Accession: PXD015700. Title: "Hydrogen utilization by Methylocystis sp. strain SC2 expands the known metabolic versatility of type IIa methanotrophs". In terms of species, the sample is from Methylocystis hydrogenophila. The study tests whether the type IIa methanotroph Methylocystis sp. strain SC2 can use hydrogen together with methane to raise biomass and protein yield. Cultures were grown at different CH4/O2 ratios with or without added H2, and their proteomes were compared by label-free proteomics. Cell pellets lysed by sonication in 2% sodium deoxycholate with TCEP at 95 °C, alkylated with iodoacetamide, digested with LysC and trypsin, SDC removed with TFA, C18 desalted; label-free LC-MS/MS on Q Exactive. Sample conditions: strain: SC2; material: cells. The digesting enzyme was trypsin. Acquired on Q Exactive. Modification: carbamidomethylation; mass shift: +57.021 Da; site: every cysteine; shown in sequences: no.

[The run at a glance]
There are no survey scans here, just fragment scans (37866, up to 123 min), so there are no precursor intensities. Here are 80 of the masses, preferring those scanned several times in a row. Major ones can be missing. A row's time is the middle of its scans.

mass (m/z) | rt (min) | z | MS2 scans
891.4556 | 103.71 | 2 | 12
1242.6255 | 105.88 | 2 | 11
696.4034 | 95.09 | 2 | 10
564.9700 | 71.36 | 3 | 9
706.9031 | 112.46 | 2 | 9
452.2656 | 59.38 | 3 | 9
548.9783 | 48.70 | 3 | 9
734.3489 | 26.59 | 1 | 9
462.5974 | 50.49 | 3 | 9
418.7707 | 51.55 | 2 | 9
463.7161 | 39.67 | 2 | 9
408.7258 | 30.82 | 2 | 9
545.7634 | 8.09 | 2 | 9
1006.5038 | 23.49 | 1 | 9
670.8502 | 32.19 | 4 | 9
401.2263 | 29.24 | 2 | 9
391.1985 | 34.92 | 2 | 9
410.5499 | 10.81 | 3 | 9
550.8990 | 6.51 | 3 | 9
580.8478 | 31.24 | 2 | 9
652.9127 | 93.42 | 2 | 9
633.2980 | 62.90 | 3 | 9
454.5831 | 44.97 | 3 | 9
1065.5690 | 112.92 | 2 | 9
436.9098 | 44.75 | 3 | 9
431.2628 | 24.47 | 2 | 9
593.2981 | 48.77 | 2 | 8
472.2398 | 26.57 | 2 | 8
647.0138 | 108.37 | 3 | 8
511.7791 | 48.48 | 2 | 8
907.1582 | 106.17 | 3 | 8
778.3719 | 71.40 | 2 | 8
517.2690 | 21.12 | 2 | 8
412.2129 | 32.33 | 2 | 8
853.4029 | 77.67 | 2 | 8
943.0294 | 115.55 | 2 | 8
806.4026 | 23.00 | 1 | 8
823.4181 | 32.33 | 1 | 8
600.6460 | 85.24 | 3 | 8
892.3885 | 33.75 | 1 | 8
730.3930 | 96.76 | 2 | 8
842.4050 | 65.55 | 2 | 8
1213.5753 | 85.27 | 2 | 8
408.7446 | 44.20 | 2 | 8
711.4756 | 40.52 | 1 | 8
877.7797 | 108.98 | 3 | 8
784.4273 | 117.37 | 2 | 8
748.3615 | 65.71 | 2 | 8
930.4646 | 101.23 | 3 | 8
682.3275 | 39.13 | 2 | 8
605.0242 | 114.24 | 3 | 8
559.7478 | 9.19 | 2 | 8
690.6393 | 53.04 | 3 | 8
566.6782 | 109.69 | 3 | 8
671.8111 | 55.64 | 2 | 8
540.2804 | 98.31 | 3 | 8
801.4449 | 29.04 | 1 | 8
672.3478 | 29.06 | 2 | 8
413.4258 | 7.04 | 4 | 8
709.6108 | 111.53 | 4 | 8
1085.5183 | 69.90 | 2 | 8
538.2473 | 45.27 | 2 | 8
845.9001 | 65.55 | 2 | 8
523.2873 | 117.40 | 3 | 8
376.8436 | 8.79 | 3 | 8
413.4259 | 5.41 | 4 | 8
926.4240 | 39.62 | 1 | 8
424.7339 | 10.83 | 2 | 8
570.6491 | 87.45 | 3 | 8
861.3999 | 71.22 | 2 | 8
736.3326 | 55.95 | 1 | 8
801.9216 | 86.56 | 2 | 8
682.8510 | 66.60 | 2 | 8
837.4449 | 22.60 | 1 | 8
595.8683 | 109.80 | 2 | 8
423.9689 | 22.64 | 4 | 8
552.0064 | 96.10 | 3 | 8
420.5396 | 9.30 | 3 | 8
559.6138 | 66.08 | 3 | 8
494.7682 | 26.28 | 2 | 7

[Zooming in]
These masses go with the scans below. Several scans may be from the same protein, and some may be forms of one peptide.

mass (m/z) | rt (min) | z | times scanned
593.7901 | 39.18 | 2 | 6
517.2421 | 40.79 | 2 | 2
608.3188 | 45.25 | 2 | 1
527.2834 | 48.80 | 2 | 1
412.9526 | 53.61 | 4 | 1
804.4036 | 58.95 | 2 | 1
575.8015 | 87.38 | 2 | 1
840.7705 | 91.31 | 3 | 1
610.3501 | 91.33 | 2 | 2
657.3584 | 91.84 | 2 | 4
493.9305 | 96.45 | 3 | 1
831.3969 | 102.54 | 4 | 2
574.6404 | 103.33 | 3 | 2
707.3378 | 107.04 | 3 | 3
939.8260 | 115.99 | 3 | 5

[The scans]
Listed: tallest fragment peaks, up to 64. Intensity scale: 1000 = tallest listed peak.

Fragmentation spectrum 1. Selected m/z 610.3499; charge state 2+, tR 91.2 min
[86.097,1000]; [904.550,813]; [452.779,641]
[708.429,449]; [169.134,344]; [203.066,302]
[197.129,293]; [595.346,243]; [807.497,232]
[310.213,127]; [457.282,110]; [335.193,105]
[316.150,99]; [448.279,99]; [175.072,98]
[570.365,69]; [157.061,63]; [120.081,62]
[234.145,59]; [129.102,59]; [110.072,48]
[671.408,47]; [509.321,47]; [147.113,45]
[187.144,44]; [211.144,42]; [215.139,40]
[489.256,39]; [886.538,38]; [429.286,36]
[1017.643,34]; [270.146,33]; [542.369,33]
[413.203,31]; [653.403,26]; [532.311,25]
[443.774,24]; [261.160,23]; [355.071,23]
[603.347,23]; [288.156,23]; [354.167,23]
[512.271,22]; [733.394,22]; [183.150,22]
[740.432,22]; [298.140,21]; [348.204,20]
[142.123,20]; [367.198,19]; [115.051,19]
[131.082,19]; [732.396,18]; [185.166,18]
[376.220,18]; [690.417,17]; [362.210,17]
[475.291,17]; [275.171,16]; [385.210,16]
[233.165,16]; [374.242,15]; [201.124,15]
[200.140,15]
Candidate: SDLPVIFLTSK, very high, 99%
From: Response regulator transcription factor (F7D13_11280, A0ABX6EIG6, Methylocystis rosea)
Assignments:
y1 147.11
y2 234.15
y3 335.19
y4 448.28
y5 595.35
y6 708.43
y7 807.50
y8 904.55
y8^2 452.78
y9 1017.64
y9^2 509.32
b2 203.07
b3 316.15
b4 413.20
b5 512.27
y1-H2O 129.10
y6-H2O 690.42
y8-H2O 886.54
y8-H2O^2 443.77
b3-H2O 298.14
a2 175.07
a3 288.16
a4 385.21
int. PV-CO 169.13
int. LP-CO 183.15
int. PV 197.13
int. LP 211.14
int. IF-CO 233.17
int. IF 261.16
int. LPV 310.21
int. FLT 362.21
int. IFL 374.24
int. PVIF 457.28
int. PVIFL 570.37
int. PVIFLT 671.41
immonium L/I 86.10
immonium F 120.08
Probable co-eluting peptide: LTPLHVATFIEAGVTGAK, charge 3, m/z 609.01; its peaks: b2 215.14, y3 275.17, y4 376.22, y5 475.29, y6 532.31, y7 603.35

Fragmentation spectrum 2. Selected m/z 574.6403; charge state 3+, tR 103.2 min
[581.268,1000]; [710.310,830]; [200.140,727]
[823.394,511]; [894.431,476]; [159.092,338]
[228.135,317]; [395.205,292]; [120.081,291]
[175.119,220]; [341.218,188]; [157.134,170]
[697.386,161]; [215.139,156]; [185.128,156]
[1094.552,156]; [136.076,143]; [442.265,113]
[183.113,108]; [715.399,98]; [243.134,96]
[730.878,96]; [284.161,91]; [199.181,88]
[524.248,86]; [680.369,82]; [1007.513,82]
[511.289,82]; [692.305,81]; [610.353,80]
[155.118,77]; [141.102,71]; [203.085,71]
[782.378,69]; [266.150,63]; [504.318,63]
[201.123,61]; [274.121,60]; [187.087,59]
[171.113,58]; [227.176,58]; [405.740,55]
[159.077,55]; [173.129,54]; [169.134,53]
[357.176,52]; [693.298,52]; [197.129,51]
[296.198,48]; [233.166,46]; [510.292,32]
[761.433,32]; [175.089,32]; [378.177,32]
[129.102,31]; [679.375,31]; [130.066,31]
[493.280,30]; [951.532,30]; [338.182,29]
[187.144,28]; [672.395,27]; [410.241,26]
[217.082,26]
Candidate: NILTSVSIALEGEGYR, very high, 99%
From: Response regulator transcription factor (F7D13_11280, A0ABX6EIG6, Methylocystis rosea)
Assignments:
y1 175.12
y2 338.18
y3 395.21
y4 524.25
y5 581.27
y6 710.31
y7 823.39
y8 894.43
y9 1007.51
y10 1094.55
b2 228.14
b3 341.22
b4 442.27
b7 715.40
y3-NH3 378.18
y6-H2O 692.31
b5-H2O 511.29
b6-H2O 610.35
b7-H2O 697.39
a2 200.14
int. IA-CO 157.13
int. SI-CO 173.13
int. SI-H2O 183.11
int. IA 185.13
int. LT-CO 187.14
int. LT-H2O 197.13
int. IL-CO 199.18
int. SI 201.12
int. LT 215.14
int. IL 227.18
int. LE 243.13
immonium Y 136.08

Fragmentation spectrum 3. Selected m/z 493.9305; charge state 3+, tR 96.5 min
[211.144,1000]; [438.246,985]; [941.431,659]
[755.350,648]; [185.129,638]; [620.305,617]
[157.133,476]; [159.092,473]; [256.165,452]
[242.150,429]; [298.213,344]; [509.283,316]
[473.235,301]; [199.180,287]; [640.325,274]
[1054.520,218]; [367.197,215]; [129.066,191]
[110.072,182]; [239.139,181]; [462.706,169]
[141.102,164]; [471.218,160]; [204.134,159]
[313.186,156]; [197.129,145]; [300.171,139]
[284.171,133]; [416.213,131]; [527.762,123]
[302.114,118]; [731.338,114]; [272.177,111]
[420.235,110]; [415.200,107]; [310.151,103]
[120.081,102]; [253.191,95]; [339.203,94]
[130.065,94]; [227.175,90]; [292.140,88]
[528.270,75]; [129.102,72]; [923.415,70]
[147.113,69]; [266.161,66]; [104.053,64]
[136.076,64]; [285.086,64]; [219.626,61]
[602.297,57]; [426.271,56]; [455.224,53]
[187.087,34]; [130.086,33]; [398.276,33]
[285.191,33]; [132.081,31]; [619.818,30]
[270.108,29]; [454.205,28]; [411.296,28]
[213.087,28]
Candidate: GALALLWDMAPGHK, very high, 99%
From: Glutathionylspermidine synthase family protein (F7D13_05255, A0ABX6EFD3, Methylocystis rosea)
Assignments:
y1 147.11
y2 284.17
y4 438.25
y4^2 219.63
y5 509.28
y6 640.33
y7 755.35
y8 941.43
y8^2 471.22
y9 1054.52
y9^2 527.76
y11^2 619.82
b2 129.07
b3 242.15
b4 313.19
b5 426.27
y1-H2O 129.10
y1-NH3 130.09
y2-H2O 266.16
y4-H2O 420.24
y8-H2O 923.42
y8-NH3^2 462.71
a4 285.19
a5 398.28
int. AL-CO 157.13
int. AL 185.13
int. LL-CO 199.18
int. LL 227.18
int. ALA 256.17
int. LW-CO 272.18
int. PGH 292.14
int. LAL 298.21
int. LW 300.17
int. WD 302.11
int. LALL 411.30
int. LWD 415.20
immonium M 104.05
immonium H 110.07
immonium W 159.09

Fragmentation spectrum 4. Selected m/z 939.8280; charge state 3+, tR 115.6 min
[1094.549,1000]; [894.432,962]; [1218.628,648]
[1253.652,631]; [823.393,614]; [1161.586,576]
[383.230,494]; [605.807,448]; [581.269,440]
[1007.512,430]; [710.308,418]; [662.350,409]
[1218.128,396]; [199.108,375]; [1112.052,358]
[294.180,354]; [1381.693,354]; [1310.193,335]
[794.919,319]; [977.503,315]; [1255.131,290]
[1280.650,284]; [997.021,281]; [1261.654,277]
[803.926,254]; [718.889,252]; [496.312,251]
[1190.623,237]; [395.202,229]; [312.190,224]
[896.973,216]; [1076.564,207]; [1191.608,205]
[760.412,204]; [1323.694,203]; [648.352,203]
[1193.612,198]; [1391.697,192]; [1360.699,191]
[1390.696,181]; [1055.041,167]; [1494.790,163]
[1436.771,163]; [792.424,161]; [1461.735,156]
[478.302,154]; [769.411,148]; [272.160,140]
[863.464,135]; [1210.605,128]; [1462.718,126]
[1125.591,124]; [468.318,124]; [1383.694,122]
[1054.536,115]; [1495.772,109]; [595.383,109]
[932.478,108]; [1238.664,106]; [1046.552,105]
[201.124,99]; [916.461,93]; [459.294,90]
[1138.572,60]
Against scan 2, this peptide measures about 1095.56 Da heavier. The peaks in common include scan 2's y3, y5, y6, y7, y8, y9 and y10. Moved by the same mass: scan 2's b2 to 1323.69 (b12 here), b3 to 1436.77 (b13 here).
Candidate: PTIALVDDDRNILTSVSIALEGEGYR, very high, 99%
From: Response regulator transcription factor (F7D13_11280, A0ABX6EIG6, Methylocystis rosea)
Assignments:
y3 395.20
y5 581.27
y6 710.31
y7 823.39
y8 894.43
y9 1007.51
y10 1094.55
y11 1193.61
y12 1280.65
y13 1381.69
y14 1494.79
y18^2 997.02
y19^2 1054.54
y20^2 1112.05
y21^2 1161.59
y22^2 1218.13
y23^2 1253.65
y24^2 1310.19
y25^2 1360.70
b2 199.11
b3 312.19
b4 383.23
b5 496.31
b6 595.38
b11 1210.61
b11^2 605.81
b12 1323.69
b12^2 662.35
b13 1436.77
b13^2 718.89
b14^2 769.41
b3-H2O 294.18
b5-H2O 478.30
b14-H2O^2 760.41
b15-H2O^2 803.93
b17-H2O^2 896.97
a5 468.32
int. SI 201.12
int. SIA 272.16
y19^2+i 1055.04
y22^2+i 1218.63

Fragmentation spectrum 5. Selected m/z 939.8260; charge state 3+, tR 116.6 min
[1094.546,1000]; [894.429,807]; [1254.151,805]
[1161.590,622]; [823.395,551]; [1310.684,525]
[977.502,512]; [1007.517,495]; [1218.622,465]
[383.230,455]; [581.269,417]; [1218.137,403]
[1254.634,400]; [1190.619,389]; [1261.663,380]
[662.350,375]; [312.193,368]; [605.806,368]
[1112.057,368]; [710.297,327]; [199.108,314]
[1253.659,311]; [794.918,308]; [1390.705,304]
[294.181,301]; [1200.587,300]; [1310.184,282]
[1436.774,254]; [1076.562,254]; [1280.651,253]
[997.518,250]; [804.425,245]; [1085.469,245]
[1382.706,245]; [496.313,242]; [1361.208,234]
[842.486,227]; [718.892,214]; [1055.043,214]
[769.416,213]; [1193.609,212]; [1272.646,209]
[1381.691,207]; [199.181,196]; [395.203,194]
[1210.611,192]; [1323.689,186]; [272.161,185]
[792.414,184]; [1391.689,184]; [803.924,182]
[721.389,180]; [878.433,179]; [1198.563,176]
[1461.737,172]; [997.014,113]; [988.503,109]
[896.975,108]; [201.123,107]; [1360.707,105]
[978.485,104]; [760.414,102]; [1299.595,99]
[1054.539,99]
Same precursor as scan 4. Recurring here: that scan's y18^2, y19^2, y20^2, y21^2, y22^2, y23^2, y24^2 and y25^2.
Candidate: PTIALVDDDRNILTSVSIALEGEGYR, very high, 99%
From: Response regulator transcription factor (F7D13_11280, A0ABX6EIG6, Methylocystis rosea)
Assignments:
y3 395.20
y5 581.27
y7 823.40
y8 894.43
y9 1007.52
y10 1094.55
y11 1193.61
y12 1280.65
y13 1381.69
y15^2 804.43
y18^2 997.01
y19^2 1054.54
y20^2 1112.06
y21^2 1161.59
y22^2 1218.14
y23^2 1253.66
y24^2 1310.18
y25^2 1360.71
b2 199.11
b3 312.19
b4 383.23
b5 496.31
b11 1210.61
b11^2 605.81
b12 1323.69
b12^2 662.35
b13 1436.77
b13^2 718.89
b14^2 769.42
y18-NH3^2 988.50
b3-H2O 294.18
b14-H2O^2 760.41
b15-H2O^2 803.92
b17-H2O^2 896.98
int. SI 201.12
int. SIA 272.16
y18^2+i 997.52
y19^2+i 1055.04
y23^2+i 1254.15
y24^2+i 1310.68
y25^2+i 1361.21
y13+i 1382.71

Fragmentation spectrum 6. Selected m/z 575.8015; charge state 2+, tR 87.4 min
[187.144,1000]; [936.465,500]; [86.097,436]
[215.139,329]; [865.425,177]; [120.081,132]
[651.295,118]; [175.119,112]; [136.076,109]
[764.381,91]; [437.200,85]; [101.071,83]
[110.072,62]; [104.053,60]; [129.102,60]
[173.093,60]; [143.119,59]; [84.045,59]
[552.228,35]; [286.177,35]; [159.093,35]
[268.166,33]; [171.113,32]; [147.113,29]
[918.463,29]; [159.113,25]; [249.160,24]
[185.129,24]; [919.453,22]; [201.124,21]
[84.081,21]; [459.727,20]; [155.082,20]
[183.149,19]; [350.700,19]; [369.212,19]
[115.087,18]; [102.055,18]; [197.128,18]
Candidate: TIADFRSANR, very low, 25%
From: IS1182 family transposase (EHO51_18970, A0A3G8MCI0, Methylocystis rosea), if the peptide is right
Assignments:
y1 175.12
y7 865.43
y8 936.47
b2 215.14
b3 286.18
y8-H2O 918.46
y8-H2O^2 459.73
b2-H2O 197.13
b3-H2O 268.17
a2 187.14
int. IA 185.13
immonium L/I 86.10
immonium F 120.08

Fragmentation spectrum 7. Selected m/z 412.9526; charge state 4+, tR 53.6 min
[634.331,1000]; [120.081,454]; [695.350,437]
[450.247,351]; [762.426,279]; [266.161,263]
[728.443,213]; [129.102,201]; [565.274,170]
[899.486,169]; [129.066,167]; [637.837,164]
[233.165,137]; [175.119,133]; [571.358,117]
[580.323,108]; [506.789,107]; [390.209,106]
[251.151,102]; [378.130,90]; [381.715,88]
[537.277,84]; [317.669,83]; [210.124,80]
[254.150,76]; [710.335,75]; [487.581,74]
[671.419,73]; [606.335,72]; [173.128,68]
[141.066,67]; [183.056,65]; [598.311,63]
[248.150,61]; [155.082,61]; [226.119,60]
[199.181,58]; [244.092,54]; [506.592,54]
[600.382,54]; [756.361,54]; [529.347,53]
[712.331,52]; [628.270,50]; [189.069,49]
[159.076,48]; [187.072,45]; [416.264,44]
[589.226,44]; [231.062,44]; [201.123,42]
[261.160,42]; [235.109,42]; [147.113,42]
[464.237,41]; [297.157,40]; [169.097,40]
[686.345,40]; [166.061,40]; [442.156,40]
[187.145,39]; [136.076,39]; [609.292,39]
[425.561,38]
Candidate: MGADDFIHKPFSQR, very high, 99%
From: Response regulator transcription factor (F7D13_11280, A0ABX6EIG6, Methylocystis rosea)
Assignments:
y1 175.12
y3 390.21
y4 537.28
y5 634.33
y5^2 317.67
y6 762.43
y6^2 381.72
y7 899.49
y7^2 450.25
y8^2 506.79
y9^2 580.32
y10^2 637.84
y10^3 425.56
y11^2 695.35
y12^3 487.58
y13^3 506.59
b2 189.07
y11-H2O^2 686.35
int. GA 129.07
int. AD-CO 159.08
int. AD 187.07
int. DD 231.06
int. FI-CO 233.17
int. FS 235.11
int. GAD 244.09
int. IH 251.15
int. FI 261.16
int. HK 266.16
int. DDF 378.13
immonium F 120.08

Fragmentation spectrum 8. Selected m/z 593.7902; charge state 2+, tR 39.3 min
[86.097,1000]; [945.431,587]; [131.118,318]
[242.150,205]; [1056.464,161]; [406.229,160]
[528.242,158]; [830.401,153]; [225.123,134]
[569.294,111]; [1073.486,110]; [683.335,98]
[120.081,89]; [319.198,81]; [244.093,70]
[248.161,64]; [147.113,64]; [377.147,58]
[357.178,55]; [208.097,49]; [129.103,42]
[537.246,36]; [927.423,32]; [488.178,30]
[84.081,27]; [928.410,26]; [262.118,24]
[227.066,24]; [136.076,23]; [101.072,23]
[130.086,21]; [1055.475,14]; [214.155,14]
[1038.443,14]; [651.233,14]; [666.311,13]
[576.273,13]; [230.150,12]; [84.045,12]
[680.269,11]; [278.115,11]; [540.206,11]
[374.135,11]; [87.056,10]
Candidate: unidentified

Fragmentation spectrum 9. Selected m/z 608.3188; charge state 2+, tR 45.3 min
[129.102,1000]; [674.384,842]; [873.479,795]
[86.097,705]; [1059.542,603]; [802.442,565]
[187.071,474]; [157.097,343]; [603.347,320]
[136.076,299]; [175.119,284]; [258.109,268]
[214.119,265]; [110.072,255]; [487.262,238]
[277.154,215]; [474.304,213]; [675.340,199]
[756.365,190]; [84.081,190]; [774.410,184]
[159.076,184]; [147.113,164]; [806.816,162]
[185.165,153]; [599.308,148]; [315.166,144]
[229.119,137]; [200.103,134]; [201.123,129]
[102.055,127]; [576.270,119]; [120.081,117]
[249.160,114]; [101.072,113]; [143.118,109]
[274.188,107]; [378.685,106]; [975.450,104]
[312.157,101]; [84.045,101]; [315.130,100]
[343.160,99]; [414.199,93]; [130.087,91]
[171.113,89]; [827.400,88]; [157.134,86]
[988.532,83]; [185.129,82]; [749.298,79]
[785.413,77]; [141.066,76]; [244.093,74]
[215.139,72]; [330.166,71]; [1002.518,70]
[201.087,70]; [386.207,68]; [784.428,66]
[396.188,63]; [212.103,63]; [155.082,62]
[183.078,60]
Candidate: GVGEAQAESLVR, very high, 99%
From: DNA polymerase III subunit alpha (EHO51_06960, A0A3G8M3F7, Methylocystis rosea)
Assignments:
y1 175.12
y2 274.19
y4 474.30
y5 603.35
y6 674.38
y7 802.44
y8 873.48
y9 1002.52
y10 1059.54
b2 157.10
b3 214.12
b4 343.16
b5 414.20
y7-H2O 784.43
y7-NH3 785.41
b5-H2O 396.19
a2 129.10
a4 315.17
a5 386.21
int. GE-CO 159.08
int. EA-H2O 183.08
int. GE 187.07
int. AQ 200.10
int. EA 201.09
int. SL 201.12
int. GEA 258.11
int. ESL-H2O 312.16
int. ESL 330.17
immonium E-H2O 84.05
immonium L/I 86.10
immonium Q 101.07
immonium E 102.06

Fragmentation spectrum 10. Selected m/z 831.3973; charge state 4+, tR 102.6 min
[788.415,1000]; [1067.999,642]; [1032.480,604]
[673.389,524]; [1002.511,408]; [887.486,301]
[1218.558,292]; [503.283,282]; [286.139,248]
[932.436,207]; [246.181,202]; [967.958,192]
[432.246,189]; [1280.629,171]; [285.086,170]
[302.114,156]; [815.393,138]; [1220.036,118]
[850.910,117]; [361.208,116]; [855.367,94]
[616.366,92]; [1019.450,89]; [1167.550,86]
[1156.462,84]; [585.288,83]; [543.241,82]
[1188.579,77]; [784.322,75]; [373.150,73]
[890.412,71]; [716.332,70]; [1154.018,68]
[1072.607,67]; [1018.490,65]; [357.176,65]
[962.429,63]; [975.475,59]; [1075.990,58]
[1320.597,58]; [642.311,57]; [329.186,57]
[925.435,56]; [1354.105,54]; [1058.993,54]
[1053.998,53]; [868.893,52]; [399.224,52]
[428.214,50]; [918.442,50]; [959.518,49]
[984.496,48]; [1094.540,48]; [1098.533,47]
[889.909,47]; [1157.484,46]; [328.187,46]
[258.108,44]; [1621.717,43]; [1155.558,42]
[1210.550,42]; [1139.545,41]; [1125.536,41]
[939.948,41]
Candidate: unidentified

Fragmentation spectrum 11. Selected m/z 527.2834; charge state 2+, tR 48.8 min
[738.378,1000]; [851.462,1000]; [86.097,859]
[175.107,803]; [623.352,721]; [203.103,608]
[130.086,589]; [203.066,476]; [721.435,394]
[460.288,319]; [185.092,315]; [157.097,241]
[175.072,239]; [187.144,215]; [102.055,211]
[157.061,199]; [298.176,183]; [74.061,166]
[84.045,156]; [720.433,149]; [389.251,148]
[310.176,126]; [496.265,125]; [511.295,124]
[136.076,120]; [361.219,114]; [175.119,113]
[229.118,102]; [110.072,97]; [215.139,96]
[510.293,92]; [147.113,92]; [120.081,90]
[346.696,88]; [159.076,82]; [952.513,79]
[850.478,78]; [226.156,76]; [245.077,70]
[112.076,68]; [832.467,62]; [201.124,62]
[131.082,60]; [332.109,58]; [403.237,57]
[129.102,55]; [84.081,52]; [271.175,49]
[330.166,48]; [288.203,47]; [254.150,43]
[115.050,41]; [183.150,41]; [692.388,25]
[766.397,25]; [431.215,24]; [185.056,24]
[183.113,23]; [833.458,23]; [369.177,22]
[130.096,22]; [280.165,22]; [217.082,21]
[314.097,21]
Candidate: TTLDYATIR, very high, 99%
From: Efflux RND transporter periplasmic adaptor subunit (EHO51_02085, A0A3G8M2U3, Methylocystis rosea)
Assignments:
y1 175.12
y2 288.20
y3 389.25
y4 460.29
y5 623.35
y6 738.38
y7 851.46
y8 952.51
b2 203.10
b4 431.22
y2-NH3 271.18
y7-H2O 833.46
b2-H2O 185.09
b3-H2O 298.18
a1 74.06
a2 175.11
int. TL-CO 187.14
int. LD-CO 201.12
int. TL 215.14
int. LD 229.12
int. TLD 330.17
immonium L/I 86.10
immonium Y 136.08

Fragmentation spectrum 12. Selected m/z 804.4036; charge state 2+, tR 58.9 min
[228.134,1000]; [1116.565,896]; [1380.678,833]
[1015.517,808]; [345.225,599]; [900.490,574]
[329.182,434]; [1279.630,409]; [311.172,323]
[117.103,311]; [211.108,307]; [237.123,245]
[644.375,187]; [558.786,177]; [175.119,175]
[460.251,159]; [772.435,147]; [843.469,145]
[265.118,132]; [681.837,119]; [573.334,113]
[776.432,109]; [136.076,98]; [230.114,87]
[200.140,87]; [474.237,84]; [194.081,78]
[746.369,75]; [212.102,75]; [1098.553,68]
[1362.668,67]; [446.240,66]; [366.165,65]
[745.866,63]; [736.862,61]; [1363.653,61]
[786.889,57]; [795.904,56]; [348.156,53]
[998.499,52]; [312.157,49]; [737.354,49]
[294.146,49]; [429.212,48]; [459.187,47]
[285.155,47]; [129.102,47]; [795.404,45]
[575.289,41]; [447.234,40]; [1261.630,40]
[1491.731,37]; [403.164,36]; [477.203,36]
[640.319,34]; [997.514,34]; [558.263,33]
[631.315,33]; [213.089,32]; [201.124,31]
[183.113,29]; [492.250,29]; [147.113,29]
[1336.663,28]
Candidate: VQTYTDGAQALDGLR, very high, 99%
From: Response regulator transcription factor (F7D13_11280, A0ABX6EIG6, Methylocystis rosea)
Assignments:
y1 175.12
y3 345.23
y4 460.25
y5 573.33
y6 644.38
y7 772.44
y8 843.47
y9 900.49
y10 1015.52
y11 1116.57
y11^2 558.79
y12 1279.63
y12^2 640.32
y13 1380.68
b2 228.13
b3 329.18
b4 492.25
y10-H2O 997.51
y10-NH3 998.50
y11-H2O 1098.55
y12-H2O^2 631.32
y13-H2O 1362.67
y13-NH3 1363.65
y13-H2O^2 681.84
y14-H2O^2 745.87
b2-NH3 211.11
b3-H2O 311.17
b3-NH3 312.16
b4-H2O 474.24
b5-H2O 575.29
a2 200.14
parent-H2O^2 795.40
int. QT-H2O 212.10
int. QT 230.11
int. TY-CO 237.12
int. TY 265.12
int. TYT-H2O 348.16
int. TYT 366.17
immonium Y 136.08
y14-H2O^2+i 746.37
parent-H2O^2+i 795.90

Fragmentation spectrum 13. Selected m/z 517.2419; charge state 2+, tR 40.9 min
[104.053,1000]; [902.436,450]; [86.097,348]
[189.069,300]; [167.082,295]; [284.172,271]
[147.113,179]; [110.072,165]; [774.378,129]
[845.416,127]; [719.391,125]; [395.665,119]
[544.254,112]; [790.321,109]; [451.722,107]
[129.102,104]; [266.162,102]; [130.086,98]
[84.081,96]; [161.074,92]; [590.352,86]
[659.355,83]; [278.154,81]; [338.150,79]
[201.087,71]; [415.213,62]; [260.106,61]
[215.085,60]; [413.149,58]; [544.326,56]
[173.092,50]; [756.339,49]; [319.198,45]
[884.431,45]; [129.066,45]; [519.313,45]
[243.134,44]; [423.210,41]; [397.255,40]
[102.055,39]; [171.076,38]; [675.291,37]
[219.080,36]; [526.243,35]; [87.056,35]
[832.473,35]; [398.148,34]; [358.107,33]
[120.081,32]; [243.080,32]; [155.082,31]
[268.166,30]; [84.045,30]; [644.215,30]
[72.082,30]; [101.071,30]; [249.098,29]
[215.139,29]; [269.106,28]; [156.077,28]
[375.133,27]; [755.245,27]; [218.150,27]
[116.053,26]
Compared with scan 7, the neutral mass is about 615.31 Da lighter. Recurring here: that scan's b2. Shifted by that mass: scan 7's y6 to 147.11 (y1 here), y7 to 284.17 (y2 here).
Candidate: MGADDFIHK, very high, 99%
From: Response regulator transcription factor (F7D13_11280, A0ABX6EIG6, Methylocystis rosea)
Assignments:
y1 147.11
y2 284.17
y3 397.26
y4 544.33
y5 659.36
y6 774.38
y7 845.42
y7^2 423.21
y8 902.44
y8^2 451.72
b2 189.07
b3 260.11
b4 375.13
y1-H2O 129.10
y1-NH3 130.09
y2-H2O 266.16
y8-H2O 884.43
a2 161.07
int. GA-CO 101.07
int. GA 129.07
immonium K-NH3 84.08
immonium L/I 86.10
immonium M 104.05
immonium H 110.07
immonium F 120.08

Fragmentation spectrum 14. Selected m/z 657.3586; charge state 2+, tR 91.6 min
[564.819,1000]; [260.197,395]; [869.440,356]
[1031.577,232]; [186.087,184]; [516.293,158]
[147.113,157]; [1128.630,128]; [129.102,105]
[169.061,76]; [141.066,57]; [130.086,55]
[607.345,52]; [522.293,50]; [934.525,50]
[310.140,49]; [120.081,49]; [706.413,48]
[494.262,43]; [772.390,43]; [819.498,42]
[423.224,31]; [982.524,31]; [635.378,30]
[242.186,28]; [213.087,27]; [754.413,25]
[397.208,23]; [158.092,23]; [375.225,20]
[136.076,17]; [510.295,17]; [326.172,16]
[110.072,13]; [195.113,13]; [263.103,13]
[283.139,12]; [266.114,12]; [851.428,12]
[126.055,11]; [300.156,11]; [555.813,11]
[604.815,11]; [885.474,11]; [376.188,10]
Candidate: ANPPDLAIFDIK, very high, 99%
From: Response regulator transcription factor (F7D13_11280, A0ABX6EIG6, Methylocystis rosea)
Assignments:
y1 147.11
y2 260.20
y3 375.23
y4 522.29
y5 635.38
y6 706.41
y7 819.50
y8 934.53
y9 1031.58
y9^2 516.29
y10 1128.63
y10^2 564.82
b2 186.09
b3 283.14
y1-H2O 129.10
y1-NH3 130.09
y2-H2O 242.19
y10-H2O^2 555.81
b2-NH3 169.06
b3-NH3 266.11
a2 158.09
int. PP 195.11
int. PD 213.09
int. FD 263.10
int. DLA 300.16
int. PPD 310.14
int. PDL 326.17
int. IFD 376.19
int. PDLA 397.21
int. PPDL 423.22
int. PPDLA 494.26
int. PDLAI 510.30
int. PPDLAI 607.35
immonium F 120.08

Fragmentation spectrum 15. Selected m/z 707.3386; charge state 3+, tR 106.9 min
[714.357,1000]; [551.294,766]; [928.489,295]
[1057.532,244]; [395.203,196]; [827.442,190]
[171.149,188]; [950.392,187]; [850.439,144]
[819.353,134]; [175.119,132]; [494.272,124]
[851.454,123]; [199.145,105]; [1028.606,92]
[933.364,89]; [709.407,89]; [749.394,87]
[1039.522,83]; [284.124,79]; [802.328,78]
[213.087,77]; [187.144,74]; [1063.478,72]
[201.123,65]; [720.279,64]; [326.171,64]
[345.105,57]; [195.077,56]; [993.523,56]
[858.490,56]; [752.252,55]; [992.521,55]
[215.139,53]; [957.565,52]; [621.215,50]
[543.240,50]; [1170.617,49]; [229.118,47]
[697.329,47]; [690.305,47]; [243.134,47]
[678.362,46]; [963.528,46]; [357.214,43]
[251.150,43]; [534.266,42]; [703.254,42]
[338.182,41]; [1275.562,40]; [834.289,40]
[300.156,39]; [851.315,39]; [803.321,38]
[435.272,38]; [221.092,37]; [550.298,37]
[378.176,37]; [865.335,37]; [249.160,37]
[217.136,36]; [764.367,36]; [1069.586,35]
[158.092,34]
Candidate: VVDNDFEMIETLYGVGYR, very high, 99%
From: Response regulator transcription factor (F7D13_11280, A0ABX6EIG6, Methylocystis rosea)
Assignments:
y1 175.12
y2 338.18
y3 395.20
y4 494.27
y5 551.29
y6 714.36
y7 827.44
y8 928.49
y9 1057.53
y10 1170.62
b2 199.15
b5 543.24
b6 690.31
b7 819.35
b8 950.39
b9 1063.48
y1-NH3 158.09
y3-NH3 378.18
y5-NH3 534.27
y6-NH3 697.33
y9-H2O 1039.52
b7-NH3 802.33
b8-NH3 933.36
b11-H2O 1275.56
a2 171.15
int. TL-CO 187.14
int. TL 215.14
int. YG 221.09
int. IE 243.13
int. DND 345.11

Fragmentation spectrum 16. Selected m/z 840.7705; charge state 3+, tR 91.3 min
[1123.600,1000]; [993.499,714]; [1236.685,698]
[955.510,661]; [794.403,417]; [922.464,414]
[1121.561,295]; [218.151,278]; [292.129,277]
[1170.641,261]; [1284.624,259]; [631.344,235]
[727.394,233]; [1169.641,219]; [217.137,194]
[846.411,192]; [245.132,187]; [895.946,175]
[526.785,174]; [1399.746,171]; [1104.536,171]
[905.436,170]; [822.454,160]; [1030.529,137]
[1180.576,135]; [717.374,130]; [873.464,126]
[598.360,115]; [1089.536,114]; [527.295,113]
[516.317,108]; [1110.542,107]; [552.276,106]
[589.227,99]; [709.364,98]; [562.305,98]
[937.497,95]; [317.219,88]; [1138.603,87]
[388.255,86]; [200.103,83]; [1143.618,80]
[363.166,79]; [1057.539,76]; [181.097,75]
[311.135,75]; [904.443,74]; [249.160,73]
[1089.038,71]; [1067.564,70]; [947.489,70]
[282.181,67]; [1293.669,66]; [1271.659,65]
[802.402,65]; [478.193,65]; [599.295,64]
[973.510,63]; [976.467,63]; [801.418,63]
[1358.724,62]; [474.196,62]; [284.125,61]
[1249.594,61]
Candidate: KGDILAEIDPALYQAQYDQAVAK, very high, 99%
From: Efflux RND transporter periplasmic adaptor subunit (EHO51_02085, A0A3G8M2U3, Methylocystis rosea)
Assignments:
y2 218.15
y3 317.22
y4 388.26
y5 516.32
y6 631.34
y7 794.40
y8 922.46
y9 993.50
y10 1121.56
y11 1284.62
b6 598.36
b7 727.39
b9 955.51
b10^2 526.79
b11 1123.60
b11^2 562.31
b12 1236.69
b13 1399.75
y8-NH3 905.44
y9-NH3 976.47
y10-NH3 1104.54
y10-H2O^2 552.28
b3-NH3 284.13
b9-H2O 937.50
int. QA 200.10
int. PAL 282.18
int. YQ 292.13
int. YQA 363.17
int. AQYD 478.19

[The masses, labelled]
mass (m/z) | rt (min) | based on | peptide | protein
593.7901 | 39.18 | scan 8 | unlabelled | -
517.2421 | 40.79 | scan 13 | MGADDFIHK | Response regulator transcription factor (A0ABX6EIG6)
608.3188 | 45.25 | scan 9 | GVGEAQAESLVR | DNA polymerase III subunit alpha (A0A3G8M3F7)
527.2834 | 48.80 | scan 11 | TTLDYATIR | Efflux RND transporter periplasmic adaptor subunit (A0A3G8M2U3)
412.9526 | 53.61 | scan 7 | MGADDFIHKPFSQR | Response regulator transcription factor (A0ABX6EIG6)
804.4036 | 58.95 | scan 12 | VQTYTDGAQALDGLR | Response regulator transcription factor (A0ABX6EIG6)
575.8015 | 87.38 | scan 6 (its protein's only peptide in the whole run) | TIADFRSANR (only a guess) | IS1182 family transposase (A0A3G8MCI0), if the peptide is right (rests on one peptide)
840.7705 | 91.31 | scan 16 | KGDILAEIDPALYQAQYDQAVAK | Efflux RND transporter periplasmic adaptor subunit (A0A3G8M2U3)
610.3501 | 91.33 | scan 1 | SDLPVIFLTSK | Response regulator transcription factor (A0ABX6EIG6)
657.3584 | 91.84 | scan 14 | ANPPDLAIFDIK | Response regulator transcription factor (A0ABX6EIG6)
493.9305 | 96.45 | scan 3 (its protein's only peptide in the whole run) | GALALLWDMAPGHK | Glutathionylspermidine synthase family protein (A0ABX6EFD3) (rests on one peptide)
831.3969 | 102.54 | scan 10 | unlabelled | -
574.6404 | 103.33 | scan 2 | NILTSVSIALEGEGYR | Response regulator transcription factor (A0ABX6EIG6)
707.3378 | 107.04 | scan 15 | VVDNDFEMIETLYGVGYR | Response regulator transcription factor (A0ABX6EIG6)
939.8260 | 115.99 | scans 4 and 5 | PTIALVDDDRNILTSVSIALEGEGYR | Response regulator transcription factor (A0ABX6EIG6)

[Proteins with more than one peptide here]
- Scans 1, 2, 4, 5, 7, 12, 13, 14 and 15: 8 peptides of Response regulator transcription factor (F7D13_11280, A0ABX6EIG6, Methylocystis rosea). These scans cover residues 2-54, 71-81, 93-106 and 211-228 of its 232 residues.
- Scans 11 and 16: 2 peptides of Efflux RND transporter periplasmic adaptor subunit (EHO51_02085, A0A3G8M2U3, Methylocystis rosea). These scans cover residues 105-127 and 185-193 of its 419 residues.